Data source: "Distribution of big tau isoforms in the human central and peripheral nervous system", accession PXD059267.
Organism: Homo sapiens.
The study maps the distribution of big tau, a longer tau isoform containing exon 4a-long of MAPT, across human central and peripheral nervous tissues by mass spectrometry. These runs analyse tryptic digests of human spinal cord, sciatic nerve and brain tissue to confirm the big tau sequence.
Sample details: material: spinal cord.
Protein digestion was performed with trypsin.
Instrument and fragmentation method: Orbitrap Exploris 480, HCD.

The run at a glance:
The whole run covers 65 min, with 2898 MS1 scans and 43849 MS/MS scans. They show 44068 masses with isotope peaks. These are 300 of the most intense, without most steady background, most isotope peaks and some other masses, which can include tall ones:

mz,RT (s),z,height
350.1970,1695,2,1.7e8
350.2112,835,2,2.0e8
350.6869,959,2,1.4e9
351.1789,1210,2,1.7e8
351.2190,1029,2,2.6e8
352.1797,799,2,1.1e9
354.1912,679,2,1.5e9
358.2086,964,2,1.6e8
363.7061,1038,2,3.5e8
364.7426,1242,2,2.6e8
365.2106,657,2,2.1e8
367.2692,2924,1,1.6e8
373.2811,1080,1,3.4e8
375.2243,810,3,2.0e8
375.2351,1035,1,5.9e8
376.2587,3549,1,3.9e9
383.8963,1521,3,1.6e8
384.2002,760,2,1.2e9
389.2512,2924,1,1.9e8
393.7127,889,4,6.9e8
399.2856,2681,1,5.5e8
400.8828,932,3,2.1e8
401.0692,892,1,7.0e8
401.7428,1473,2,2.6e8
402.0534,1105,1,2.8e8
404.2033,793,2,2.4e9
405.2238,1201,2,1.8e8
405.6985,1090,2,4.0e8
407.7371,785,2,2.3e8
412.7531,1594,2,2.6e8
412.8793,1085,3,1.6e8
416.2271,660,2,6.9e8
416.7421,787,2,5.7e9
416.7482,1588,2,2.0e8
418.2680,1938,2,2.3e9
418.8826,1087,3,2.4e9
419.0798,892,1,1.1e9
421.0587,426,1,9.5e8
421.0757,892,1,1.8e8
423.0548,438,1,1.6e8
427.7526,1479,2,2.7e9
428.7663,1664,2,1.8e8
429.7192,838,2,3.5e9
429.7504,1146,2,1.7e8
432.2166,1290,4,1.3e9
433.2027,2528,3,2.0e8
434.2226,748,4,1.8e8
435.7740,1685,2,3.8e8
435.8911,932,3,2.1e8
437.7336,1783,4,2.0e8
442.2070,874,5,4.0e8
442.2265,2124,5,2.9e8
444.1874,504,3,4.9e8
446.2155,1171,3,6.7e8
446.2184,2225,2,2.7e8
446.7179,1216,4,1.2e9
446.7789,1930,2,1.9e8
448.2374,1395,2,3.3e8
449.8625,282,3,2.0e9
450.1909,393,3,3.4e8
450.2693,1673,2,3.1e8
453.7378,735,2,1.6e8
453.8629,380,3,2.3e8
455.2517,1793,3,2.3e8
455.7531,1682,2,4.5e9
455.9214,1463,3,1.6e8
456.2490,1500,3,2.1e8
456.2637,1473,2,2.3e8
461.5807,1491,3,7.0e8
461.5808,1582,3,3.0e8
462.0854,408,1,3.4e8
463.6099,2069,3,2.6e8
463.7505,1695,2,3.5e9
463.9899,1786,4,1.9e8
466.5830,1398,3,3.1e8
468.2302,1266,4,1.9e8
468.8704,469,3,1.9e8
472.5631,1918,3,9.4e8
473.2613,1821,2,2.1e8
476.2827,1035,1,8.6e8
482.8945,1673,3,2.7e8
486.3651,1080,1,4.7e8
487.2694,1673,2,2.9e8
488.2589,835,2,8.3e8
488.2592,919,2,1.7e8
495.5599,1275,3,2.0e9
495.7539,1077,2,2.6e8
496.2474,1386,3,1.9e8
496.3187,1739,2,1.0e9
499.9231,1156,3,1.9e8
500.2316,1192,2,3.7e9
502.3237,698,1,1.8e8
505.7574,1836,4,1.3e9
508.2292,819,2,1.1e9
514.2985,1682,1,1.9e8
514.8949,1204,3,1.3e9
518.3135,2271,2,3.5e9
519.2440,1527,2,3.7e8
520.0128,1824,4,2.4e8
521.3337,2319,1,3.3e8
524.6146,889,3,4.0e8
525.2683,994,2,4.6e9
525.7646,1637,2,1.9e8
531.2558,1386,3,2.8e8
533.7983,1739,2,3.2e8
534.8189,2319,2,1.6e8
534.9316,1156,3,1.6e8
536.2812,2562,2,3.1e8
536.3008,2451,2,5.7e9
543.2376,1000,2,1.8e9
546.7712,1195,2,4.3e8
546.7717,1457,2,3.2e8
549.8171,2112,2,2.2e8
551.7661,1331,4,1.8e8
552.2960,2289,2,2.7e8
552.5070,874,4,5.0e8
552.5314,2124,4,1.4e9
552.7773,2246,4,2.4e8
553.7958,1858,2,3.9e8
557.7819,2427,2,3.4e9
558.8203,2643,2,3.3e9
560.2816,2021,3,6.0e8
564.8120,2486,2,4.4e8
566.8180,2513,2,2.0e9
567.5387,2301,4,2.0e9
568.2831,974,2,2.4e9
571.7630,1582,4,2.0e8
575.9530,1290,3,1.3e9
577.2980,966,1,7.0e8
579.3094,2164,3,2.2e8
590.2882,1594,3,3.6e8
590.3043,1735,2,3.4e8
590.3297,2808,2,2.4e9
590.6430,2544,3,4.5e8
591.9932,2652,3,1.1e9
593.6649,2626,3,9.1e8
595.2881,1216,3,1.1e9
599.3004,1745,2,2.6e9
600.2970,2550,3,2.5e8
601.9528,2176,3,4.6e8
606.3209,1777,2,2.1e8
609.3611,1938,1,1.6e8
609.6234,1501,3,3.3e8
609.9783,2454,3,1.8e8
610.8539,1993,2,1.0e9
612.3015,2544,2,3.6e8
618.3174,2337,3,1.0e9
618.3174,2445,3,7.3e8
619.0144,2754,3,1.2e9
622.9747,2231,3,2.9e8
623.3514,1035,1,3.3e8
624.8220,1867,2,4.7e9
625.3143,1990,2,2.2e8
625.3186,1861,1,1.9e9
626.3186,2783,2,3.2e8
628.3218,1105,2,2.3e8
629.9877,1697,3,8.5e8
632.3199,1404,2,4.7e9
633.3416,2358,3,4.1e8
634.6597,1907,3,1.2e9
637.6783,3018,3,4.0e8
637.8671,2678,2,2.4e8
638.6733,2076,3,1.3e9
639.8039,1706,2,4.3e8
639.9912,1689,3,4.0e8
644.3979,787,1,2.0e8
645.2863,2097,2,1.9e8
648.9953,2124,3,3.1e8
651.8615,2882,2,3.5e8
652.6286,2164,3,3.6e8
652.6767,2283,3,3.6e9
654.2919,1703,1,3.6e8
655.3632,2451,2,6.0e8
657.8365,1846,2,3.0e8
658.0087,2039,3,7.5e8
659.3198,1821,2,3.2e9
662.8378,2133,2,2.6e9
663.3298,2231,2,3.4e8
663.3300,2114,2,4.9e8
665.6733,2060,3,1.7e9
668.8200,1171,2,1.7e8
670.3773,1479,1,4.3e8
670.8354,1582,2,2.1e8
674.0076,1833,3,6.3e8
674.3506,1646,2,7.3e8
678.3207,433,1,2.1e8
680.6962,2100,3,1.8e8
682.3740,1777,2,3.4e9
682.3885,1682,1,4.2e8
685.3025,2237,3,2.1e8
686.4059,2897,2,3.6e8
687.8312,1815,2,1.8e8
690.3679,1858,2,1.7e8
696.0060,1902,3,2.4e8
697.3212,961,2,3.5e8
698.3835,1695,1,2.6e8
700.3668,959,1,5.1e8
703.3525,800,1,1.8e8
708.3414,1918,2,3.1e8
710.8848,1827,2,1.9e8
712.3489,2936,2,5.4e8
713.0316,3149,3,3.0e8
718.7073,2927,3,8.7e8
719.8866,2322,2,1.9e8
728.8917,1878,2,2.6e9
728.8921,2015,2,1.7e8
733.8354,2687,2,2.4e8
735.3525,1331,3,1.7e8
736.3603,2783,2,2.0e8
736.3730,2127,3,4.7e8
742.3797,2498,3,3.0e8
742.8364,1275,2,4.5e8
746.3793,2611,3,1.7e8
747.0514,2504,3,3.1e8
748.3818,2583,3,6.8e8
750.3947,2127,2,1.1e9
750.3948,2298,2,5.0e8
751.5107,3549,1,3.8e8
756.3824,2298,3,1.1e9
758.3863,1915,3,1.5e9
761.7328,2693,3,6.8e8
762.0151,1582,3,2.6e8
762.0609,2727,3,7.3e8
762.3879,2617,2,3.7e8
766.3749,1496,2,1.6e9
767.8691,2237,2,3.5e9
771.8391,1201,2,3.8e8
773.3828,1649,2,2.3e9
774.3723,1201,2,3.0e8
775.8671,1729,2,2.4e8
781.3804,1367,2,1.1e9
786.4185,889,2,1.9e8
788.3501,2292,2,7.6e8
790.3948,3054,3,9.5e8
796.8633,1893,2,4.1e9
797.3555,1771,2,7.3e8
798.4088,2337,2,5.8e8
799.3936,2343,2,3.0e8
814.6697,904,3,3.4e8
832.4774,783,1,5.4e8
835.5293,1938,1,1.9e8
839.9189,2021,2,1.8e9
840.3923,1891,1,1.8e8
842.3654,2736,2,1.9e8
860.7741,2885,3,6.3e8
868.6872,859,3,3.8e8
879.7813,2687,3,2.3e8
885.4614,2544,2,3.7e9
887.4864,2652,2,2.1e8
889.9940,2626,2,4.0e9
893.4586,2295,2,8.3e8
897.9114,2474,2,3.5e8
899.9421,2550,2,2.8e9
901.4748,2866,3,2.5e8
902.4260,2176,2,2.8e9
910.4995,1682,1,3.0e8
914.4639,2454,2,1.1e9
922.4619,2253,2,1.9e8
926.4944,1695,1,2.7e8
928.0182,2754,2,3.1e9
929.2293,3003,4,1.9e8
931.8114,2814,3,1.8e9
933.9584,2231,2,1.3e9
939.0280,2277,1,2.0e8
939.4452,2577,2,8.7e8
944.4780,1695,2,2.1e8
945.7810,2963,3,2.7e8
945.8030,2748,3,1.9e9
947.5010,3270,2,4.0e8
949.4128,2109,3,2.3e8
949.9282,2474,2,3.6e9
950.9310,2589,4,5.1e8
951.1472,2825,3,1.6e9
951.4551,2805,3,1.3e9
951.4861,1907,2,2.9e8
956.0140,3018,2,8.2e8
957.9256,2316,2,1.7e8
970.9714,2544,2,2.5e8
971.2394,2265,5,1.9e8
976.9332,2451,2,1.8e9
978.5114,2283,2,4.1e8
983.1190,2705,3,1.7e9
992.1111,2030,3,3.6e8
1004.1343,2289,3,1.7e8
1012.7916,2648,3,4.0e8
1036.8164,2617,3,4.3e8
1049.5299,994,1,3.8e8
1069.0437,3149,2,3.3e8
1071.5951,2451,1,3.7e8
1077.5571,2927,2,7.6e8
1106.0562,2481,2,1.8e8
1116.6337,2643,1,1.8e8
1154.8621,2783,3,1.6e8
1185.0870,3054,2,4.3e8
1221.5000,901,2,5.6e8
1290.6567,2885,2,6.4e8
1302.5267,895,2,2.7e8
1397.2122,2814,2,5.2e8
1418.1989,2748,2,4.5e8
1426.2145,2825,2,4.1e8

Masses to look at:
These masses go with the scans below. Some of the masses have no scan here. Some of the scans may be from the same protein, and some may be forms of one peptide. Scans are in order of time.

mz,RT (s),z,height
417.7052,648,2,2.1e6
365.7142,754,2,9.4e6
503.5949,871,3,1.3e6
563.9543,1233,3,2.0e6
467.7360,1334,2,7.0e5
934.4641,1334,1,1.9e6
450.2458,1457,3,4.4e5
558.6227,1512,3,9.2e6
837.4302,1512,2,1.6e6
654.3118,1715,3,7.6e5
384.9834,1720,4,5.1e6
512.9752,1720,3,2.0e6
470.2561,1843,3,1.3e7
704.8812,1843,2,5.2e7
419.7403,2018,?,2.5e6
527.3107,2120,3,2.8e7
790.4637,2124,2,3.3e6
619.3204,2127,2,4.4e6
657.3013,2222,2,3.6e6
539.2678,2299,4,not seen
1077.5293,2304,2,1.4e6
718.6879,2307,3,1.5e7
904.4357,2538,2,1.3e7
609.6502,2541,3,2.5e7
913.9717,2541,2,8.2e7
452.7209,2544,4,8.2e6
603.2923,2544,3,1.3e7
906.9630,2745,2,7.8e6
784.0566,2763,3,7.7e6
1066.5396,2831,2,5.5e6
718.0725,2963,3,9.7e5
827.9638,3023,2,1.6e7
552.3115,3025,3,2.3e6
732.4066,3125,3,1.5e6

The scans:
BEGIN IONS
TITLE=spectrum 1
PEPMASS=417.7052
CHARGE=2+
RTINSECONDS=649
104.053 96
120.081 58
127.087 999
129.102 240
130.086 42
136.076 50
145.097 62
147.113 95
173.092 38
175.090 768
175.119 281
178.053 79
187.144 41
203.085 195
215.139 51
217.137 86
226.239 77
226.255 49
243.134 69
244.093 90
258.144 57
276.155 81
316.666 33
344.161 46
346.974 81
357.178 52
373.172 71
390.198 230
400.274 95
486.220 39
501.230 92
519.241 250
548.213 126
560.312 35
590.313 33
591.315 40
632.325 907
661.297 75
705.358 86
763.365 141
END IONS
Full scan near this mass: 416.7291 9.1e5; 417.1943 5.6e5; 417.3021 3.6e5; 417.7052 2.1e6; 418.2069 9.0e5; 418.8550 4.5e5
Fragment matches: 104.05 = immonium M; 129.10 = y1-H2O; 130.09 = y1-NH3; 147.11 = y1; 175.09 = a2; 203.09 = b2; 215.14 = int LE-CO; 243.13 = int LE; 244.09 = int EN; 258.14 = y2-H2O; 276.16 = y2; 316.67 = y5 2+; 357.18 = int LEN; 373.17 = y3-NH3; 390.20 = y3; 486.22 = int LENE; 501.23 = y4-H2O; 519.24 = y4; 632.33 = y5; 763.37 = y6
Suggested sequence: AMLENEK
Certainty: 99%
Protein: Moesin (MSN, P26038)

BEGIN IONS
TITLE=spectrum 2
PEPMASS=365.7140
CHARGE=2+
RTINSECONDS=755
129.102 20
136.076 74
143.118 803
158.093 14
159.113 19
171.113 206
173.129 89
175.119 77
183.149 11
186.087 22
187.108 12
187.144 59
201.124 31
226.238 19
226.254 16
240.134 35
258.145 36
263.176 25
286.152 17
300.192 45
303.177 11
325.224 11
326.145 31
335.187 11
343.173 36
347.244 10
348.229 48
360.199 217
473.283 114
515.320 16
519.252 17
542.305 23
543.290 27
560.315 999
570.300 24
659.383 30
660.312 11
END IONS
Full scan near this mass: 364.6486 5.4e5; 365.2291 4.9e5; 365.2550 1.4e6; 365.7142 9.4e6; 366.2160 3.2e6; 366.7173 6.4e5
Fragment matches: 143.12 = a2; 158.09 = y1-NH3; 159.11 = int VS-CO; 171.11 = b2; 173.13 = int SL-CO; 175.12 = y1; 186.09 = int GQ; 187.11 = int VS; 201.12 = int SL; 240.13 = b3-H2O; 258.15 = b3; 286.15 = y2-NH3; 300.19 = int VSL; 303.18 = y2; 343.17 = y3-NH3; 360.20 = y3; 473.28 = y4; 542.31 = y5-H2O; 543.29 = y5-NH3; 560.32 = y5; 659.38 = y6
Suggested sequence: AVSLGQR
Certainty: 99%

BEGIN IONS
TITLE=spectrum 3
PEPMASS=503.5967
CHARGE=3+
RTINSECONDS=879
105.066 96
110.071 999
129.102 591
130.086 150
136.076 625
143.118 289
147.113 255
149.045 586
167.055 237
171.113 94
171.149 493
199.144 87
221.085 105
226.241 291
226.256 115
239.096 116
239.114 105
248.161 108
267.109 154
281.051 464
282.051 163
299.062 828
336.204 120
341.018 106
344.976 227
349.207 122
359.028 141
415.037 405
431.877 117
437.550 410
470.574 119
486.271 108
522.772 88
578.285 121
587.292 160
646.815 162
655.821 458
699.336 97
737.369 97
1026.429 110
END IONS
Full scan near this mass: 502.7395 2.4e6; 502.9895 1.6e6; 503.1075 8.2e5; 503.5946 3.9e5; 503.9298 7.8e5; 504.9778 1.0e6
Fragment matches: 110.07 = immonium H; 129.10 = y1-H2O; 130.09 = y1-NH3; 147.11 = y1; 171.15 = a2; 199.14 = b2; 248.16 = y2; 336.20 = b3; 349.21 = y3; 437.55 = y11 3+; 470.57 = y12 3+; 486.27 = y4; 522.77 = y9 2+; 578.29 = y10-H2O 2+; 587.29 = y10 2+; 646.82 = y11-H2O 2+; 655.82 = y11 2+; 737.37 = y6
Suggested sequence: VVHEGLHNHHTTK
Certainty: 99%

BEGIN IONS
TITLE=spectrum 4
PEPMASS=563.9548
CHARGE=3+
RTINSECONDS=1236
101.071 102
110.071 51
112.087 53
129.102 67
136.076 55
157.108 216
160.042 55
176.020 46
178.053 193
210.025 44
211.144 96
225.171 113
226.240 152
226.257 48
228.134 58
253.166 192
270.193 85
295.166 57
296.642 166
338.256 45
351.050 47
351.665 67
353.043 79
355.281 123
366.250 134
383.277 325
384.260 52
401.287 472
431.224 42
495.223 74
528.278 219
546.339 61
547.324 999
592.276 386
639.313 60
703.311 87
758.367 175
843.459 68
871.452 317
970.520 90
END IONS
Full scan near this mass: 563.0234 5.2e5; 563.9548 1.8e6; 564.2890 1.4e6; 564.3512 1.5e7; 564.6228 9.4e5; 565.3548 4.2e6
Fragment matches: 101.07 = immonium Q; 129.10 = y1-H2O; 228.13 = int GGL; 296.64 = y6 2+; 351.67 = y7-H2O 2+; 431.22 = y5-CH4SO; 495.22 = y5; 528.28 = y6-CH4SO; 592.28 = y6; 703.31 = y7-NH3; 758.37 = b8; 843.46 = a9; 871.45 = b9; 970.52 = b10
Suggested sequence: KLEESGGGLVQPGGSM[Oxidation]K
Certainty: 70%
Alternative assignments: KLEESGGGLVQP[Oxidation]GGSMK 20%

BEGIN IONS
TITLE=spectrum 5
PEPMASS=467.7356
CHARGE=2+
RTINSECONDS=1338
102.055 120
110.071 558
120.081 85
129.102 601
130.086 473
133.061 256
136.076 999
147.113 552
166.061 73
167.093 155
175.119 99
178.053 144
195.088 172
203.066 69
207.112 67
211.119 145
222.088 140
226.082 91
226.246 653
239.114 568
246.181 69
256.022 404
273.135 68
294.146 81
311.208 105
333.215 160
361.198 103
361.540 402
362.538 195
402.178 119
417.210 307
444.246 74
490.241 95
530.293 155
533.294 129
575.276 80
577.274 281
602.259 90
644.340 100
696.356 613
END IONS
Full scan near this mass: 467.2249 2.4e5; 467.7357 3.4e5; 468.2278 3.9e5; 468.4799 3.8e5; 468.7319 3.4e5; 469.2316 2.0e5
Fragment matches: 102.06 = immonium E; 110.07 = immonium H; 129.10 = y1-H2O; 130.09 = y1-NH3; 136.08 = immonium Y; 147.11 = y1; 211.12 = a2; 239.11 = b2; 246.18 = y2; 333.22 = y3; 402.18 = b3; 417.21 = y7 2+; 444.25 = y4-H2O; 533.29 = y5; 602.26 = b5; 696.36 = y6
Suggested sequence: THYAESVK
Certainty: 99%

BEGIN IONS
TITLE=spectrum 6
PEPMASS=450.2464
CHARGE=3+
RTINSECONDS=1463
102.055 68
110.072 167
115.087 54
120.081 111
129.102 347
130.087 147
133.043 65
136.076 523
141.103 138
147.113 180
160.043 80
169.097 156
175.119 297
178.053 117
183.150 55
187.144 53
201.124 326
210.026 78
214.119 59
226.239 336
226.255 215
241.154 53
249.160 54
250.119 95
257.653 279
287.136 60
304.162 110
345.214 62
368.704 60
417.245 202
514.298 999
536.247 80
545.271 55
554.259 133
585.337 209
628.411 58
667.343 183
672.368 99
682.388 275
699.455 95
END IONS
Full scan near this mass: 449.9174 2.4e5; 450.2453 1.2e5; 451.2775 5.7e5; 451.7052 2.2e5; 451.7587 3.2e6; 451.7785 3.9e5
Fragment matches: 102.06 = immonium E; 141.10 = int PA-CO; 169.10 = int PA; 175.12 = y1; 214.12 = b2; 257.65 = y4 2+; 287.14 = y2-NH3; 304.16 = y2; 417.25 = y3; 514.30 = y4; 536.25 = b5-H2O; 554.26 = b5; 585.34 = y5; 667.34 = b6; 682.39 = y6
Suggested sequence: VNN[Ammonia-loss]KDLPAPIER
Certainty: 70%

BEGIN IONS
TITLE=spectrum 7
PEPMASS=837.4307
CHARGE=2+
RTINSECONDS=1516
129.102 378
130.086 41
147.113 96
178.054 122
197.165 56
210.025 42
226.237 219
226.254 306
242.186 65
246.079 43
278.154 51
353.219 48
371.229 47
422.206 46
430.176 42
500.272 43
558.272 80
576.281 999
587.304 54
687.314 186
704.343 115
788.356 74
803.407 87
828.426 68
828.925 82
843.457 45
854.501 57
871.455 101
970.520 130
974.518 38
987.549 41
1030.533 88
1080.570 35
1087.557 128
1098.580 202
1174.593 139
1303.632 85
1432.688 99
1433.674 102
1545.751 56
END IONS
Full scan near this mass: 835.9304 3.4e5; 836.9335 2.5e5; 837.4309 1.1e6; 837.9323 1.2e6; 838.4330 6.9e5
Fragment matches: 129.10 = y1-H2O; 130.09 = y1-NH3; 147.11 = y1; 242.19 = b2; 278.15 = y2; 353.22 = b3-H2O; 371.23 = b3; 422.21 = y4; 430.18 = int PGGSM; 500.27 = b4; 558.27 = y6-H2O; 576.28 = y6; 587.30 = b5; 687.31 = y7-NH3; 704.34 = y7; 803.41 = y8; 828.43 = p-H2O 2+; 828.93 = p-NH3 2+; 843.46 = a9; 871.46 = b9; 970.52 = b10; 1030.53 = y11; 1080.57 = b11-H2O; 1087.56 = y12; 1098.58 = b11; 1174.59 = y13; 1303.63 = y14; 1432.69 = y15; 1545.75 = y16
Suggested sequence: KLEESGGGLVQPGGSMK
Certainty: 99%

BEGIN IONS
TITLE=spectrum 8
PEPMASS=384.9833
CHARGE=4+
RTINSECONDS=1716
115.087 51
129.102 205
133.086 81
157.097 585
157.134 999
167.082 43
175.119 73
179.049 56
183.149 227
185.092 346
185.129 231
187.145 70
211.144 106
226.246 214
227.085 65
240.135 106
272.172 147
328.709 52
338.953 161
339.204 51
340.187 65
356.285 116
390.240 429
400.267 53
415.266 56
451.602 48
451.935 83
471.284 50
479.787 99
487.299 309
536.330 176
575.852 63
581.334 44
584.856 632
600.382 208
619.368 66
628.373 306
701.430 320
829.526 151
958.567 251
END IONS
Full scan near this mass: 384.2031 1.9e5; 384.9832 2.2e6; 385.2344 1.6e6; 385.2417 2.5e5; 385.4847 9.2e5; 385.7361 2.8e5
Fragment matches: 157.10 = int PS-CO; 157.13 = a2; 167.08 = int PS-H2O; 175.12 = y1; 183.15 = int LP-CO; 185.09 = int PS; 185.13 = b2; 211.14 = int LP; 272.17 = y2; 338.95 = y12 4+; 339.20 = y12 4+ iso1; 340.19 = int PIE; 390.24 = y10 3+; 400.27 = y3; 415.27 = y7 2+; 451.60 = y12 3+; 479.79 = y8 2+; 487.30 = y4; 536.33 = y9 2+; 575.85 = y10-H2O 2+; 584.86 = y10 2+; 600.38 = y5; 619.37 = y11-H2O 2+; 628.37 = y11 2+; 701.43 = y6; 829.53 = y7; 958.57 = y8
Suggested sequence: ALPSPIEKTISKPR
Certainty: 99%

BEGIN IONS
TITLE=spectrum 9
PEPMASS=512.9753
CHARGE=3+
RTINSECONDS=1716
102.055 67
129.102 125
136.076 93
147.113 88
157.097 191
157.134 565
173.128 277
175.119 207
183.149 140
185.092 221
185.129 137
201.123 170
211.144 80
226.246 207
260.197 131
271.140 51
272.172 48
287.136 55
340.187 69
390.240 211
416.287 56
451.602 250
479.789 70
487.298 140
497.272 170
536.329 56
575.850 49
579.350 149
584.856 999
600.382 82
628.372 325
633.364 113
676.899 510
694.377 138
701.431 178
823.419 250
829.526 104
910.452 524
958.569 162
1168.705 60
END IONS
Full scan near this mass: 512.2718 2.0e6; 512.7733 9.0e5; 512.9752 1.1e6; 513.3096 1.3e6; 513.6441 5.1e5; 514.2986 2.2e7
Same neutral mass as scan 8, at another charge and at about the same time. Shared peaks include scan 8's y6, y7, y8, y8 2+, y9 2+, y10 2+, y11 2+ and y12 3+.
Fragment matches: 102.06 = immonium E; 157.10 = int PS-CO; 157.13 = a2; 175.12 = y1; 183.15 = int LP-CO; 185.09 = int PS; 185.13 = b2; 211.14 = int LP; 272.17 = y2; 340.19 = int PIE; 451.60 = y12 3+; 479.79 = y8 2+; 487.30 = y4; 536.33 = y9 2+; 575.85 = y10-H2O 2+; 579.35 = b6; 584.86 = y10 2+; 600.38 = y5; 628.37 = y11 2+; 676.90 = y12 2+; 701.43 = y6; 829.53 = y7; 958.57 = y8; 1168.71 = y10
Suggested sequence: ALPSPIEKTISKPR
Certainty: 99%
Probable co-eluting peptide: LSEDYGVLK (2+), giving 147.11 = y1; 201.12 = b2; 260.20 = y2; 416.29 = y4; 694.38 = y6; 823.42 = y7; 910.45 = y8

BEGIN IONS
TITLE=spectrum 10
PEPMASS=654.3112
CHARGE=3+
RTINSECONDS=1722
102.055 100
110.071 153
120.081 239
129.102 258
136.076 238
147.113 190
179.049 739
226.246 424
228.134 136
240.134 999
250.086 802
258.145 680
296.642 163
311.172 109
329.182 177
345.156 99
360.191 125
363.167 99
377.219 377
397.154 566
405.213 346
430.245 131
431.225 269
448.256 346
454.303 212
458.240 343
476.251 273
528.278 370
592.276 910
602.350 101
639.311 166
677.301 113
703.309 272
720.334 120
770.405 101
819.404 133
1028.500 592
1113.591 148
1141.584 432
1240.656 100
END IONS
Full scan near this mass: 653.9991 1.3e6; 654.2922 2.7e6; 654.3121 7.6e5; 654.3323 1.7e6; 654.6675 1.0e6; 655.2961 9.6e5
Fragment matches: 102.06 = immonium E; 110.07 = immonium H; 129.10 = y1-H2O; 147.11 = y1; 677.30 = b6
Suggested sequence: QQ[Ammonia-loss]TQHAVEGDC[Carbamidomethyl]DIHVLK
Certainty: 10%
Alternative assignments: Q[Ammonia-loss]QTQHAVEGDC[Carbamidomethyl]DIHVLK 10%; QQTQ[Ammonia-loss]HAVEGDC[Carbamidomethyl]DIHVLK 10%
Protein: Alpha-2-HS-glycoprotein (AHSG, P12763, Bos taurus), a common contaminant, if the peptide is right

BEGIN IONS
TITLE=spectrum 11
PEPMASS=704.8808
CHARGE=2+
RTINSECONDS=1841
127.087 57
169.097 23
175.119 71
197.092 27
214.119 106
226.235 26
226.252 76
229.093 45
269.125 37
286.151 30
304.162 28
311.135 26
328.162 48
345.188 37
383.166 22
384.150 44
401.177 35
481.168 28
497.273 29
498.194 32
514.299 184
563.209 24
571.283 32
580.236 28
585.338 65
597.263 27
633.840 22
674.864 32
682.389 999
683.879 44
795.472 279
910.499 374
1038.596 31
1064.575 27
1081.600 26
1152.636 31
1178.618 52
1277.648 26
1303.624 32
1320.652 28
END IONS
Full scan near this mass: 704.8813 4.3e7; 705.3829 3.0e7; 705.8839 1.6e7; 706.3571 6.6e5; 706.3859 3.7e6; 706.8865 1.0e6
Fragment matches: 169.10 = int PA; 175.12 = y1; 197.09 = b2-NH3; 214.12 = b2; 229.09 = int NN; 286.15 = y2-H2O; 304.16 = y2; 311.14 = b3-NH3; 328.16 = b3; 401.18 = int NK[Carbamyl]D; 497.27 = y4-NH3; 514.30 = y4; 585.34 = y5; 597.26 = b5-NH3; 682.39 = y6; 795.47 = y7; 910.50 = y8; 1064.58 = y9-NH3; 1081.60 = y9; 1178.62 = y10-NH3
Suggested sequence: VNNK[Carbamyl]DLPAPIER
Certainty: 90%

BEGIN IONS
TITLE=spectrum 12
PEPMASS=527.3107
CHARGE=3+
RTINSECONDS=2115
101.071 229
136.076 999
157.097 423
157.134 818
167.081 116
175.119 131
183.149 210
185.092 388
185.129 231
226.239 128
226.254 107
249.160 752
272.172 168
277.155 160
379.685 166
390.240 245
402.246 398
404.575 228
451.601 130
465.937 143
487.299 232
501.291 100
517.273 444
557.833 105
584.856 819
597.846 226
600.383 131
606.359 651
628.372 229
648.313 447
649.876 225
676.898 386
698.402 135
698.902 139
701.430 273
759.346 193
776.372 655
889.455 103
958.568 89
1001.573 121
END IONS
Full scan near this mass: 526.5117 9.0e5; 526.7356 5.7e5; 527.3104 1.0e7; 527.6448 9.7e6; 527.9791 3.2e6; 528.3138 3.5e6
Against scan 8, the neutral mass is about 43.01 Da heavier. The peaks in common include that scan's b2, y1, y2, y4, y5 and y6. Shifted by that mass, divided by the ion's charge: that scan's y8 to 1001.57, y8 2+ to 501.29, y9 2+ to 557.83, y10 2+ to 606.36, y11 2+ to 649.88.
Fragment matches: 157.13 = a2; 175.12 = y1; 185.13 = b2; 272.17 = y2; 465.94 = y12 3+; 487.30 = y4; 501.29 = y8 2+; 557.83 = y9 2+; 597.85 = y10-NH3 2+; 600.38 = y5; 606.36 = y10 2+; 649.88 = y11 2+; 698.40 = y12 2+; 698.90 = y12 2+ iso1; 701.43 = y6; 1001.57 = y8
Suggested sequence: ALPSPIEK[Carbamyl]TISKPR
Certainty: 85%

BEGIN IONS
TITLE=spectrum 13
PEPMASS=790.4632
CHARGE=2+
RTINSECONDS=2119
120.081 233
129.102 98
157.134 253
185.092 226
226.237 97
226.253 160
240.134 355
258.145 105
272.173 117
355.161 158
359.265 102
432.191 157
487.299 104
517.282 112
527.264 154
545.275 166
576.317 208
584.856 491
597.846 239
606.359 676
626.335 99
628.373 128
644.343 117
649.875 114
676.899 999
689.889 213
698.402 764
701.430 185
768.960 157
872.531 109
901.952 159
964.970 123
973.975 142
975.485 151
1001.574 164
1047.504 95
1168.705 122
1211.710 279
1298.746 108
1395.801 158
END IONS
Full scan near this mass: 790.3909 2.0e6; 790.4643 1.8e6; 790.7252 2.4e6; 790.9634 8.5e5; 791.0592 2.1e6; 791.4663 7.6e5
The same neutral mass as scan 12, in a different charge state and at about the same time. The peaks in common include that scan's y2, y4, y6, y8, y10 2+, y11 2+ and y12 2+.
Fragment matches: 157.13 = a2; 185.09 = int PS; 272.17 = y2; 487.30 = y4; 597.85 = y10-NH3 2+; 606.36 = y10 2+; 649.88 = y11 2+; 689.89 = y12-NH3 2+; 698.40 = y12 2+; 701.43 = y6; 872.53 = y7; 1001.57 = y8; 1211.71 = y10; 1298.75 = y11; 1395.80 = y12
Suggested sequence: ALPSPIEK[Carbamyl]TISKPR
Certainty: 90%

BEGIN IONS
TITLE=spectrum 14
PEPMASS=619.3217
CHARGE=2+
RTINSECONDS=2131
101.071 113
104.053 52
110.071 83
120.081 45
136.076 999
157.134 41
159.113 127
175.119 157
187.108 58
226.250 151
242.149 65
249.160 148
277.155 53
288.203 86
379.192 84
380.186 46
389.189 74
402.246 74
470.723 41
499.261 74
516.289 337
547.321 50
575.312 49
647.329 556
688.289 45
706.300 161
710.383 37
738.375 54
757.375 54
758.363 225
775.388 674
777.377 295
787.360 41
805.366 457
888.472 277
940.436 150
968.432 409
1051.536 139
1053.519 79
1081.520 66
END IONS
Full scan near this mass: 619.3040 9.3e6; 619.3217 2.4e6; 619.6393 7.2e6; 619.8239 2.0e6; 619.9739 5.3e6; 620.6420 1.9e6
Fragment matches: 101.07 = immonium Q; 104.05 = immonium M; 136.08 = immonium Y; 159.11 = a2; 175.12 = y1; 187.11 = b2; 242.15 = int LQ; 249.16 = int YL-CO; 277.16 = int YL; 288.20 = y2; 402.25 = y3; 499.26 = y4-NH3; 516.29 = y4; 647.33 = y5; 758.36 = y6-NH3; 775.39 = y6; 888.47 = y7; 1051.54 = y8
Suggested sequence: SVYLQMNNLR
Certainty: 99%

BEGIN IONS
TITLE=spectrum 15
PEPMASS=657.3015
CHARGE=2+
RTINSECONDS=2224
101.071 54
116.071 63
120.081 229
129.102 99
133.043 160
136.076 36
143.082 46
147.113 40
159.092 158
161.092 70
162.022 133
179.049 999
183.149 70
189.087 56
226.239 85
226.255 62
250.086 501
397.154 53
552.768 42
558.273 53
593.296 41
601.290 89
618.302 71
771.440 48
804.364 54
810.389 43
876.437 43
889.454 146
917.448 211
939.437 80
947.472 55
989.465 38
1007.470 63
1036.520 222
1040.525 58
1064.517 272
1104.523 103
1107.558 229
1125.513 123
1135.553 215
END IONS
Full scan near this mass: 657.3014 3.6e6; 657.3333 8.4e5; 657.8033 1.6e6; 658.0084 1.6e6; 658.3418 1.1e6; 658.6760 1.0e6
Fragment matches: 120.08 = immonium F; 133.04 = immonium C(cam); 159.09 = immonium W; 161.09 = a2; 179.05 = y1; 189.09 = b2; 250.09 = y2; 397.15 = y3; 804.36 = b7; 810.39 = y7; 889.45 = a8; 917.45 = b8; 939.44 = y8; 1036.52 = a9; 1064.52 = b9; 1107.56 = a10; 1125.51 = y9; 1135.55 = b10
Suggested sequence: STWERGSLFAC[Carbamidomethyl]
Certainty: 99%

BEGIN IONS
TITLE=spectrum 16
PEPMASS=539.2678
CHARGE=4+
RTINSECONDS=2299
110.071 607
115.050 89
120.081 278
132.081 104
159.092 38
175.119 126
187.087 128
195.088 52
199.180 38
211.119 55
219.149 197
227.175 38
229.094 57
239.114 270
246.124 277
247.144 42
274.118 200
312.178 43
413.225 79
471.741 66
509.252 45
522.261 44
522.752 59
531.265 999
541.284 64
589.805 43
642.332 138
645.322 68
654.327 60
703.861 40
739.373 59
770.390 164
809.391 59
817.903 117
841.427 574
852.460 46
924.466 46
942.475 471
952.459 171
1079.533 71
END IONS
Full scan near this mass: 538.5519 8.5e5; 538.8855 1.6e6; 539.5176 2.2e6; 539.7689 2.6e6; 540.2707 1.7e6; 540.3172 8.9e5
Fragment matches: 110.07 = immonium H; 120.08 = immonium F; 159.09 = immonium W; 175.12 = y1; 211.12 = int HT-CO; 219.15 = int FV-CO; 229.09 = int NN; 239.11 = int HT; 246.12 = a2; 247.14 = int FV; 274.12 = b2; 312.18 = y2; 413.23 = y3; 471.74 = y8 2+; 531.27 = y9-H2O 2+; 541.28 = y4; 589.81 = y10 2+; 642.33 = y5; 645.32 = y11-H2O 2+; 654.33 = y11 2+; 703.86 = y12 2+; 770.39 = y6; 809.39 = y14-NH3 2+; 817.90 = y14 2+; 841.43 = y7; 924.47 = y8-H2O; 942.48 = y8; 1079.53 = y9
Suggested sequence: SWFVNNVEVHTAQTQTHR
Certainty: 99%

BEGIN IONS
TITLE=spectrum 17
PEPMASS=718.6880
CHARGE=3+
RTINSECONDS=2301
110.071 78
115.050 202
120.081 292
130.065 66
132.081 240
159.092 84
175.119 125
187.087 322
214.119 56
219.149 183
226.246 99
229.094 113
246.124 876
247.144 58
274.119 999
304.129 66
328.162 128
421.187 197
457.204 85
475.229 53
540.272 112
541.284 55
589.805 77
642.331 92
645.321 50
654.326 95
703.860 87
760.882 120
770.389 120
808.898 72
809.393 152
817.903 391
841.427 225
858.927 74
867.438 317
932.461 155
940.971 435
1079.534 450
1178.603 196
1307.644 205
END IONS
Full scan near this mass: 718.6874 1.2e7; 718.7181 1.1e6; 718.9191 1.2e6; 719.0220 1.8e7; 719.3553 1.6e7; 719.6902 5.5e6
Same neutral mass as scan 16, in a different charge state and at about the same time. The peaks in common include that scan's y5, y6, y7, y9, y10 2+, y11 2+, y12 2+ and y14 2+.
Fragment matches: 110.07 = immonium H; 120.08 = immonium F; 159.09 = immonium W; 175.12 = y1; 214.12 = int VN; 219.15 = int FV-CO; 229.09 = int NN; 246.12 = a2; 247.14 = int FV; 274.12 = b2; 328.16 = int VNN; 421.19 = b3; 457.20 = int NNVE; 475.23 = int FVNN; 540.27 = y9 2+; 541.28 = y4; 589.81 = y10 2+; 642.33 = y5; 645.32 = y11-H2O 2+; 654.33 = y11 2+; 703.86 = y12 2+; 760.88 = y13 2+; 770.39 = y6; 808.90 = y14-H2O 2+; 809.39 = y14-NH3 2+; 817.90 = y14 2+; 841.43 = y7; 858.93 = y15-NH3 2+; 867.44 = y15 2+; 932.46 = y16-NH3 2+; 940.97 = y16 2+; 1079.53 = y9; 1178.60 = y10; 1307.64 = y11
Suggested sequence: SWFVNNVEVHTAQTQTHR
Certainty: 99%

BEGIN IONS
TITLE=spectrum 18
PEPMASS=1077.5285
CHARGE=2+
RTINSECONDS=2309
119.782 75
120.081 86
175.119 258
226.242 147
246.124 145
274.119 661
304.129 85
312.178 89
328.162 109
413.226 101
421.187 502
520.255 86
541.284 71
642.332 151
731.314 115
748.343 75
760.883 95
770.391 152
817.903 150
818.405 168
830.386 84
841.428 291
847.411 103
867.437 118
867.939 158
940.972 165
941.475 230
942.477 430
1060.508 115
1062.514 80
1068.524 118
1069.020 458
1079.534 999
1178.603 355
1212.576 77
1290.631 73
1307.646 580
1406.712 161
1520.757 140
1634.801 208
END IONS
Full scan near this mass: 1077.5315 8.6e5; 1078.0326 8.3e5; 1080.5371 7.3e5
Same neutral mass as scan 17, at another charge and at about the same time. Shared peaks include that scan's y7, y9, y10, y11, y13 2+, y14 2+, y15 2+ and y16 2+.
Fragment matches: 120.08 = immonium F; 175.12 = y1; 246.12 = a2; 274.12 = b2; 312.18 = y2; 328.16 = int VNN; 413.23 = y3; 421.19 = b3; 520.26 = b4; 541.28 = y4; 642.33 = y5; 731.31 = b6-NH3; 748.34 = b6; 760.88 = y13 2+; 770.39 = y6; 817.90 = y14 2+; 818.41 = y14 2+ iso1; 830.39 = b7-NH3; 841.43 = y7; 847.41 = b7; 867.44 = y15 2+; 867.94 = y15 2+ iso1; 940.97 = y16 2+; 941.48 = y16 2+ iso1; 942.48 = y8; 1062.51 = y9-NH3; 1068.52 = p-H2O 2+; 1069.02 = p-NH3 2+; 1079.53 = y9; 1178.60 = y10; 1212.58 = b10; 1307.65 = y11; 1406.71 = y12; 1520.76 = y13; 1634.80 = y14
Suggested sequence: SWFVNNVEVHTAQTQTHR
Certainty: 99%

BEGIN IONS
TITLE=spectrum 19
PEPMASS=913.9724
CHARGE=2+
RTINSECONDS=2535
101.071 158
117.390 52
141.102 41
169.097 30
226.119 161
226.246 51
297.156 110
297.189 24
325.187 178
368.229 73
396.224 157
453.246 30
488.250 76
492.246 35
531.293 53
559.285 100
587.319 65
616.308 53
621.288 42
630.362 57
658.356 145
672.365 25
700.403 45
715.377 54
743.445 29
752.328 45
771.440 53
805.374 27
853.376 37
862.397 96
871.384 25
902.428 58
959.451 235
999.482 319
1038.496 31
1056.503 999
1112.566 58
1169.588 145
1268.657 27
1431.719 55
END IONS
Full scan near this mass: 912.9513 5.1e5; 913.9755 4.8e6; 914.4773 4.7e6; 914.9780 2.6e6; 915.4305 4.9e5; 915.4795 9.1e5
Fragment matches: 101.07 = immonium Q; 141.10 = a2; 169.10 = b2; 226.12 = int PQ; 297.16 = b3; 325.19 = int PQV; 368.23 = a4; 396.22 = b4; 488.25 = int PQVY; 492.25 = int PPPAE; 531.29 = a5; 559.29 = b5; 587.32 = int PQVYV; 621.29 = int PPPAEE; 630.36 = a6; 658.36 = b6; 700.40 = int PQVYVL; 743.45 = a7; 771.44 = b7; 862.40 = y7; 959.45 = y8; 1038.50 = y9-H2O; 1056.50 = y9; 1169.59 = y10; 1268.66 = y11; 1431.72 = y12
Suggested sequence: APQVYVLPPPAEEM[Carbamidomethyl]TK
Certainty: 35%
Alternative assignments: APQVYVLPPPAE[Carbamidomethyl]EMTK 15%; APQVYVLPPPAEE[Carbamidomethyl]MTK 15%

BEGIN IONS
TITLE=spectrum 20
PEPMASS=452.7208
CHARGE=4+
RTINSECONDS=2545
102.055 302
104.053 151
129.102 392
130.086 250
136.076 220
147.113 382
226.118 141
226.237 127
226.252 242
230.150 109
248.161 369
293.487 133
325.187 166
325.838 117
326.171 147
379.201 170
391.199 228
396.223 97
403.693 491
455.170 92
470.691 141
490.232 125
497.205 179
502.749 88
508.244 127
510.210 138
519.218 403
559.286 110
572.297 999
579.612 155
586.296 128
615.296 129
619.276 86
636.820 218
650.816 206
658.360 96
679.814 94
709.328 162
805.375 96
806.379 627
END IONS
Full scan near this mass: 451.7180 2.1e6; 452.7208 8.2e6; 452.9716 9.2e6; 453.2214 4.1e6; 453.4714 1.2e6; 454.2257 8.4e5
Fragment matches: 102.06 = immonium E; 104.05 = immonium M; 129.10 = y1-H2O; 130.09 = y1-NH3; 136.08 = immonium Y; 147.11 = y1; 230.15 = y2-H2O; 248.16 = y2; 325.19 = int PQV; 379.20 = y3; 391.20 = int QVY; 396.22 = b4; 470.69 = y8 2+; 490.23 = y4-H2O; 508.24 = y4; 510.21 = y9-H2O 2+; 519.22 = y9 2+; 559.29 = b5; 658.36 = b6
Suggested sequence: APQVYVLPPPAEEMTK with a calcium ion in place of two protons (+37.947 Da) (unlocalised)
Certainty: 90%

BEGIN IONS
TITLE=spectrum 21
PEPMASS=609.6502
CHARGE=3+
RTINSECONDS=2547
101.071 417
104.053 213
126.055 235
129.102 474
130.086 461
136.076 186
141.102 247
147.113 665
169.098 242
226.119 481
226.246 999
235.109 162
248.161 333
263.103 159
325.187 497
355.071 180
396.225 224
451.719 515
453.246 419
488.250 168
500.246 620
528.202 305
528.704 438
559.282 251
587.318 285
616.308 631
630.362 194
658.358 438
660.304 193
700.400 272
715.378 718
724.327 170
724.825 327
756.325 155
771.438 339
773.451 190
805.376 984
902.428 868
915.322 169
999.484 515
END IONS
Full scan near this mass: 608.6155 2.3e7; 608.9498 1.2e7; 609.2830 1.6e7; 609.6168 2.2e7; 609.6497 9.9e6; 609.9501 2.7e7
Fragment matches: 101.07 = a1; 104.05 = immonium M; 129.10 = y1-H2O; 130.09 = y1-NH3; 136.08 = immonium Y; 141.10 = int PA-CO; 147.11 = y1; 169.10 = int PA; 226.12 = b2; 248.16 = y2; 325.19 = int PQV; 451.72 = y8 2+; 453.25 = b4; 488.25 = int PQVY; 500.25 = y9 2+; 587.32 = int PQVYV; 616.31 = b5; 700.40 = int PQVYVL; 715.38 = b6; 805.38 = y7; 902.43 = y8; 999.48 = y9
Suggested sequence: [Carbamidomethyl]-APQVYVLPPPAEEMTK
Certainty: 60%

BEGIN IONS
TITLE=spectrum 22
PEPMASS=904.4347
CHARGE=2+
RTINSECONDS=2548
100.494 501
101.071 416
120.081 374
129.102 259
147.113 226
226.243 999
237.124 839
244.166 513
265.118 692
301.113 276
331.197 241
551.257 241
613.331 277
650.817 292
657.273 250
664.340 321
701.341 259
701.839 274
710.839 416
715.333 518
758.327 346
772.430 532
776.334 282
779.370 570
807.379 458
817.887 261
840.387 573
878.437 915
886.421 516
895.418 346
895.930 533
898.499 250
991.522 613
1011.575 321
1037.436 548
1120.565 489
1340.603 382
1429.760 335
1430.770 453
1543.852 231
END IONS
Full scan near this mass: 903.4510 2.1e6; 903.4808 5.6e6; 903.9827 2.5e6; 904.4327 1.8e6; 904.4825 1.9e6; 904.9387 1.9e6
Fragment matches: 101.07 = immonium Q; 129.10 = y1-H2O; 147.11 = y1; 895.42 = p-H2O 2+; 895.93 = p-NH3 2+; 1037.44 = y9
Suggested sequence: APQVYVLPPPAEEMTK with a calcium ion in place of two protons (+37.947 Da) (unlocalised)
Certainty: 35%

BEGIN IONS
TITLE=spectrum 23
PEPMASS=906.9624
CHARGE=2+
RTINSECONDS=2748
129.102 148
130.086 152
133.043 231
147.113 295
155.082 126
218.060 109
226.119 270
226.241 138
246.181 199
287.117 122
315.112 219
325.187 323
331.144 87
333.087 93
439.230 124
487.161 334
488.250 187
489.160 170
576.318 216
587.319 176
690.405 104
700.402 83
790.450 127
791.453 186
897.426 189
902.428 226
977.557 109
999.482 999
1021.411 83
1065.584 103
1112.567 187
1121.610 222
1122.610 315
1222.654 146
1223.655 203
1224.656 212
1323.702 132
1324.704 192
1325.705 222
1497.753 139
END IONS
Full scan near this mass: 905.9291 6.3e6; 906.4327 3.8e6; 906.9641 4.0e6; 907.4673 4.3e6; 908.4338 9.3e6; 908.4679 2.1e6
Fragment matches: 129.10 = y1-H2O; 130.09 = y1-NH3; 147.11 = y1; 325.19 = int PQV; 439.23 = b4; 488.25 = int PQVY; 587.32 = int PQVYV; 700.40 = int PQVYVL; 902.43 = y8; 999.48 = y9; 1112.57 = y10
Suggested sequence: [Carbamyl]-APQVYVLPPPAEEMTK
Certainty: 35%

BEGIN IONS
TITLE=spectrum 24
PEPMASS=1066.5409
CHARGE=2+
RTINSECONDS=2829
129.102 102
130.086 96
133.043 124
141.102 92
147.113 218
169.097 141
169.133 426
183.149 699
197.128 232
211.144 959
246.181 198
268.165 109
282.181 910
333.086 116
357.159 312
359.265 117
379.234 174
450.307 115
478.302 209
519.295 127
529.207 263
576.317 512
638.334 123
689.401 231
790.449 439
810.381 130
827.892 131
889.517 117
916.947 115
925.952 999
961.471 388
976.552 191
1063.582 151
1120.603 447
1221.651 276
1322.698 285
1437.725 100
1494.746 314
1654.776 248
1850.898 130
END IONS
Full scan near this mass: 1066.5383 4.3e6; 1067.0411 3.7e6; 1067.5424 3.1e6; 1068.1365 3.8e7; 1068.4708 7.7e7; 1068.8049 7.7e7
Fragment matches: 129.10 = y1-H2O; 130.09 = y1-NH3; 133.04 = immonium C(cam); 141.10 = int AP-CO; 147.11 = y1; 169.10 = int AP; 169.13 = int PV-CO; 183.15 = a2; 197.13 = int PV; 211.14 = b2; 246.18 = y2; 268.17 = int APV; 282.18 = b3; 333.09 = int C[Carbamidomethyl]GD; 357.16 = int PVC[Carbamidomethyl]; 359.27 = y3; 379.23 = b4; 450.31 = a5; 478.30 = b5; 519.30 = y4; 529.21 = int PVC[Carbamidomethyl]GD; 576.32 = y5; 638.33 = b6; 689.40 = y6; 790.45 = y7; 810.38 = b8; 827.89 = y16 2+; 889.52 = y8; 916.95 = y18-H2O 2+; 925.95 = y18 2+; 961.47 = y19 2+; 976.55 = y9; 1063.58 = y10; 1120.60 = y11; 1221.65 = y12; 1322.70 = y13; 1437.73 = y14; 1494.75 = y15; 1654.78 = y16; 1850.90 = y18
Suggested sequence: PLAPVC[Carbamidomethyl]GDTTGSSVTLGC[Carbamidomethyl]LVK
Certainty: 99%

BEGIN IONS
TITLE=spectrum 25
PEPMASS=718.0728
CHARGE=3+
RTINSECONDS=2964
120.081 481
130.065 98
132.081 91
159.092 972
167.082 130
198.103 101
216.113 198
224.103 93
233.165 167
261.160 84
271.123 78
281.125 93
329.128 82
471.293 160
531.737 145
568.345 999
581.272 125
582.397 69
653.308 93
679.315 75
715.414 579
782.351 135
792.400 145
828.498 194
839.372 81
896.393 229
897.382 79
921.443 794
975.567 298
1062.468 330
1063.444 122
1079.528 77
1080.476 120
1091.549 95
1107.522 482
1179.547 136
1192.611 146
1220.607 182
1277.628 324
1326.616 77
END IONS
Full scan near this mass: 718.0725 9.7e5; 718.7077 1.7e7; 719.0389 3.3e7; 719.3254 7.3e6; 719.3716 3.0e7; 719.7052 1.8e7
Fragment matches: 120.08 = immonium F; 329.13 = b3; 582.40 = y5; 653.31 = b6
Suggested sequence: C[Carbamidomethyl]PAPNLLGGPSVFIFPPKIK
Certainty: 60%

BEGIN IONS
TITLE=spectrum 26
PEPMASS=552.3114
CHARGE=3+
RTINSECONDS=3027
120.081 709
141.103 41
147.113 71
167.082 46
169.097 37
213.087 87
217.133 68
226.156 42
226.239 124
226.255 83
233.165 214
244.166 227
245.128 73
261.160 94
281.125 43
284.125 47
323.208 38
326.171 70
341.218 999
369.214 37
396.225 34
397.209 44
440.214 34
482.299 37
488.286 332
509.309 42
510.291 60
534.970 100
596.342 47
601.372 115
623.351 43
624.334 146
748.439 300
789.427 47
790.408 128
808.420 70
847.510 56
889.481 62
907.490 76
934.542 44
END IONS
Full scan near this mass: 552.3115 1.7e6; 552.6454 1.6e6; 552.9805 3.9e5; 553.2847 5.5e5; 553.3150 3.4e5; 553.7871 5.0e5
Fragment matches: 120.08 = immonium F; 141.10 = a2; 147.11 = y1; 169.10 = b2; 213.09 = int PD; 217.13 = int FP-CO; 226.16 = y2-H2O; 233.17 = int FI-CO; 244.17 = y2; 245.13 = int FP; 261.16 = int FI; 284.13 = b3; 323.21 = y3-H2O; 326.17 = int PDL; 341.22 = y3; 369.21 = a4; 397.21 = b4; 482.30 = a5; 488.29 = y4; 510.29 = b5; 596.34 = a7; 601.37 = y5; 624.33 = b7; 748.44 = y6; 790.41 = b9-H2O; 808.42 = b9; 847.51 = y7; 889.48 = b10-H2O; 907.49 = b10; 934.54 = y8
Suggested sequence: APDLLGGPSVFIFPPK
Certainty: 99%

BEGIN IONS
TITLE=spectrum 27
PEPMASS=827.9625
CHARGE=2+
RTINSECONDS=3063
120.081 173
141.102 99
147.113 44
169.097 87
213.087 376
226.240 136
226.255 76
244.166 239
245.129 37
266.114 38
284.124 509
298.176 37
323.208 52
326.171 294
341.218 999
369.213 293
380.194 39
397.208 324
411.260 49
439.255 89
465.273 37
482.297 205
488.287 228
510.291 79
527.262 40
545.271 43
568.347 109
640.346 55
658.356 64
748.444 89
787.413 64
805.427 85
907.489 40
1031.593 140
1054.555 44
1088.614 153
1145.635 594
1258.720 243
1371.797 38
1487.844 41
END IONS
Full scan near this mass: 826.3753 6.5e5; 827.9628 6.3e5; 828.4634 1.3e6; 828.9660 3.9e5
The same neutral mass as scan 26, at another charge. Recurring here: that scan's b4, b5, b10, y1, y2, y3, y4 and y6.
Fragment matches: 120.08 = immonium F; 141.10 = a2; 147.11 = y1; 169.10 = b2; 213.09 = int PD; 244.17 = y2; 245.13 = int FP; 266.11 = b3-H2O; 284.12 = b3; 323.21 = y3-H2O; 326.17 = int PDL; 341.22 = y3; 369.21 = a4; 397.21 = b4; 439.26 = int PDLL; 482.30 = a5; 488.29 = y4; 510.29 = b5; 748.44 = y6; 907.49 = b10; 1031.59 = y9; 1054.56 = b11; 1088.61 = y10; 1145.64 = y11; 1258.72 = y12; 1371.80 = y13
Suggested sequence: APDLLGGPSVFIFPPK
Certainty: 99%

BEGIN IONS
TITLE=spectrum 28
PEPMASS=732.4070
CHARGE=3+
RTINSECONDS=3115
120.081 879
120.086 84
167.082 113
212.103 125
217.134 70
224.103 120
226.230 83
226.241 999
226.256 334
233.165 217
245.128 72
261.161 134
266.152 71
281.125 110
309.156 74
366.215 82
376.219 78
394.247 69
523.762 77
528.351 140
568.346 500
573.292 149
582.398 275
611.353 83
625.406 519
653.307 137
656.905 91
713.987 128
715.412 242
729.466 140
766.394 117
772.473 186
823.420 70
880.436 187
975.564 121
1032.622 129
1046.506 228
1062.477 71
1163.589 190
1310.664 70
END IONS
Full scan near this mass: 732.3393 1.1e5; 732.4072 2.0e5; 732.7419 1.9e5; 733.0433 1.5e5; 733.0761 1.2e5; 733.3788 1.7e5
Fragment matches: 120.08 = immonium F; 212.10 = int PN; 217.13 = int FP-CO; 233.17 = int FI-CO; 245.13 = int FP; 261.16 = int FI; 266.15 = int PAP; 366.22 = int PPK[Carbamyl]; 528.35 = y4; 625.41 = y5; 653.31 = b6; 715.41 = y13 2+; 766.39 = b7; 772.47 = y6; 823.42 = b8; 880.44 = b9; 1032.62 = y8; 1046.51 = b11-H2O; 1163.59 = b12; 1310.66 = b13
Suggested sequence: C[Carbamidomethyl]PAPNLLGGPSVFIFPPK[Carbamyl]IK
Certainty: 35%
Alternative assignments: C[Carbamidomethyl]PAPNLLGGPSVFIFPPKIK[Carbamyl] 5%

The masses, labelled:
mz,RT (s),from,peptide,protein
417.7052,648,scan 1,AMLENEK,MSN
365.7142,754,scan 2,AVSLGQR,-
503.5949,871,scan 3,VVHEGLHNHHTTK,-
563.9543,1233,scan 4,KLEESGGGLVQPGGSM[Oxidation]K (site uncertain),-
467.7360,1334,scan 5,THYAESVK,-
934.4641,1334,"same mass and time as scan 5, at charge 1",THYAESVK,-
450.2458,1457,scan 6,VNN[Ammonia-loss]KDLPAPIER (uncertain),-
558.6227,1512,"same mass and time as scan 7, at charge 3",KLEESGGGLVQPGGSMK,-
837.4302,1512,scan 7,KLEESGGGLVQPGGSMK,-
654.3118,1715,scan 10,QQ[Ammonia-loss]TQHAVEGDC[Carbamidomethyl]DIHVLK (only a guess),"AHSG of Bos taurus, a contaminant, if the peptide is right"
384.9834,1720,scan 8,ALPSPIEKTISKPR,-
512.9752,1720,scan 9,ALPSPIEKTISKPR,-
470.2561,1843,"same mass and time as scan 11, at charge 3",VNNK[Carbamyl]DLPAPIER,-
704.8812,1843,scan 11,VNNK[Carbamyl]DLPAPIER,-
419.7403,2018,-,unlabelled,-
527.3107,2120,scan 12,ALPSPIEK[Carbamyl]TISKPR,-
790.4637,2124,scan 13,ALPSPIEK[Carbamyl]TISKPR,-
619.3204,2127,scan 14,SVYLQMNNLR,-
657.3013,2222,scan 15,STWERGSLFAC[Carbamidomethyl],-
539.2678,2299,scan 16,SWFVNNVEVHTAQTQTHR,-
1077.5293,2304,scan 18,SWFVNNVEVHTAQTQTHR,-
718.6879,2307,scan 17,SWFVNNVEVHTAQTQTHR,-
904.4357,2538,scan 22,"APQVYVLPPPAEEMTK and a calcium ion in place of two protons (+37.947 Da), position not fixed by the fragments (only a guess)",-
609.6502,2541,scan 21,[Carbamidomethyl]-APQVYVLPPPAEEMTK (uncertain),-
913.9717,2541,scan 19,APQVYVLPPPAEEM[Carbamidomethyl]TK (only a guess),-
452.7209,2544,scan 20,"APQVYVLPPPAEEMTK, carrying a calcium ion in place of two protons (+37.947 Da) at an undetermined site",-
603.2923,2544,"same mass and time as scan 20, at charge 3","APQVYVLPPPAEEMTK plus a calcium ion in place of two protons (+37.947 Da), site not determined",-
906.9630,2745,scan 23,[Carbamyl]-APQVYVLPPPAEEMTK (only a guess),-
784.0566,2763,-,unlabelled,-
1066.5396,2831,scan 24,PLAPVC[Carbamidomethyl]GDTTGSSVTLGC[Carbamidomethyl]LVK,-
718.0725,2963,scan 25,C[Carbamidomethyl]PAPNLLGGPSVFIFPPKIK (uncertain),-
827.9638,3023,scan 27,APDLLGGPSVFIFPPK,-
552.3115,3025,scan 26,APDLLGGPSVFIFPPK,-
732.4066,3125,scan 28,C[Carbamidomethyl]PAPNLLGGPSVFIFPPK[Carbamyl]IK (only a guess),-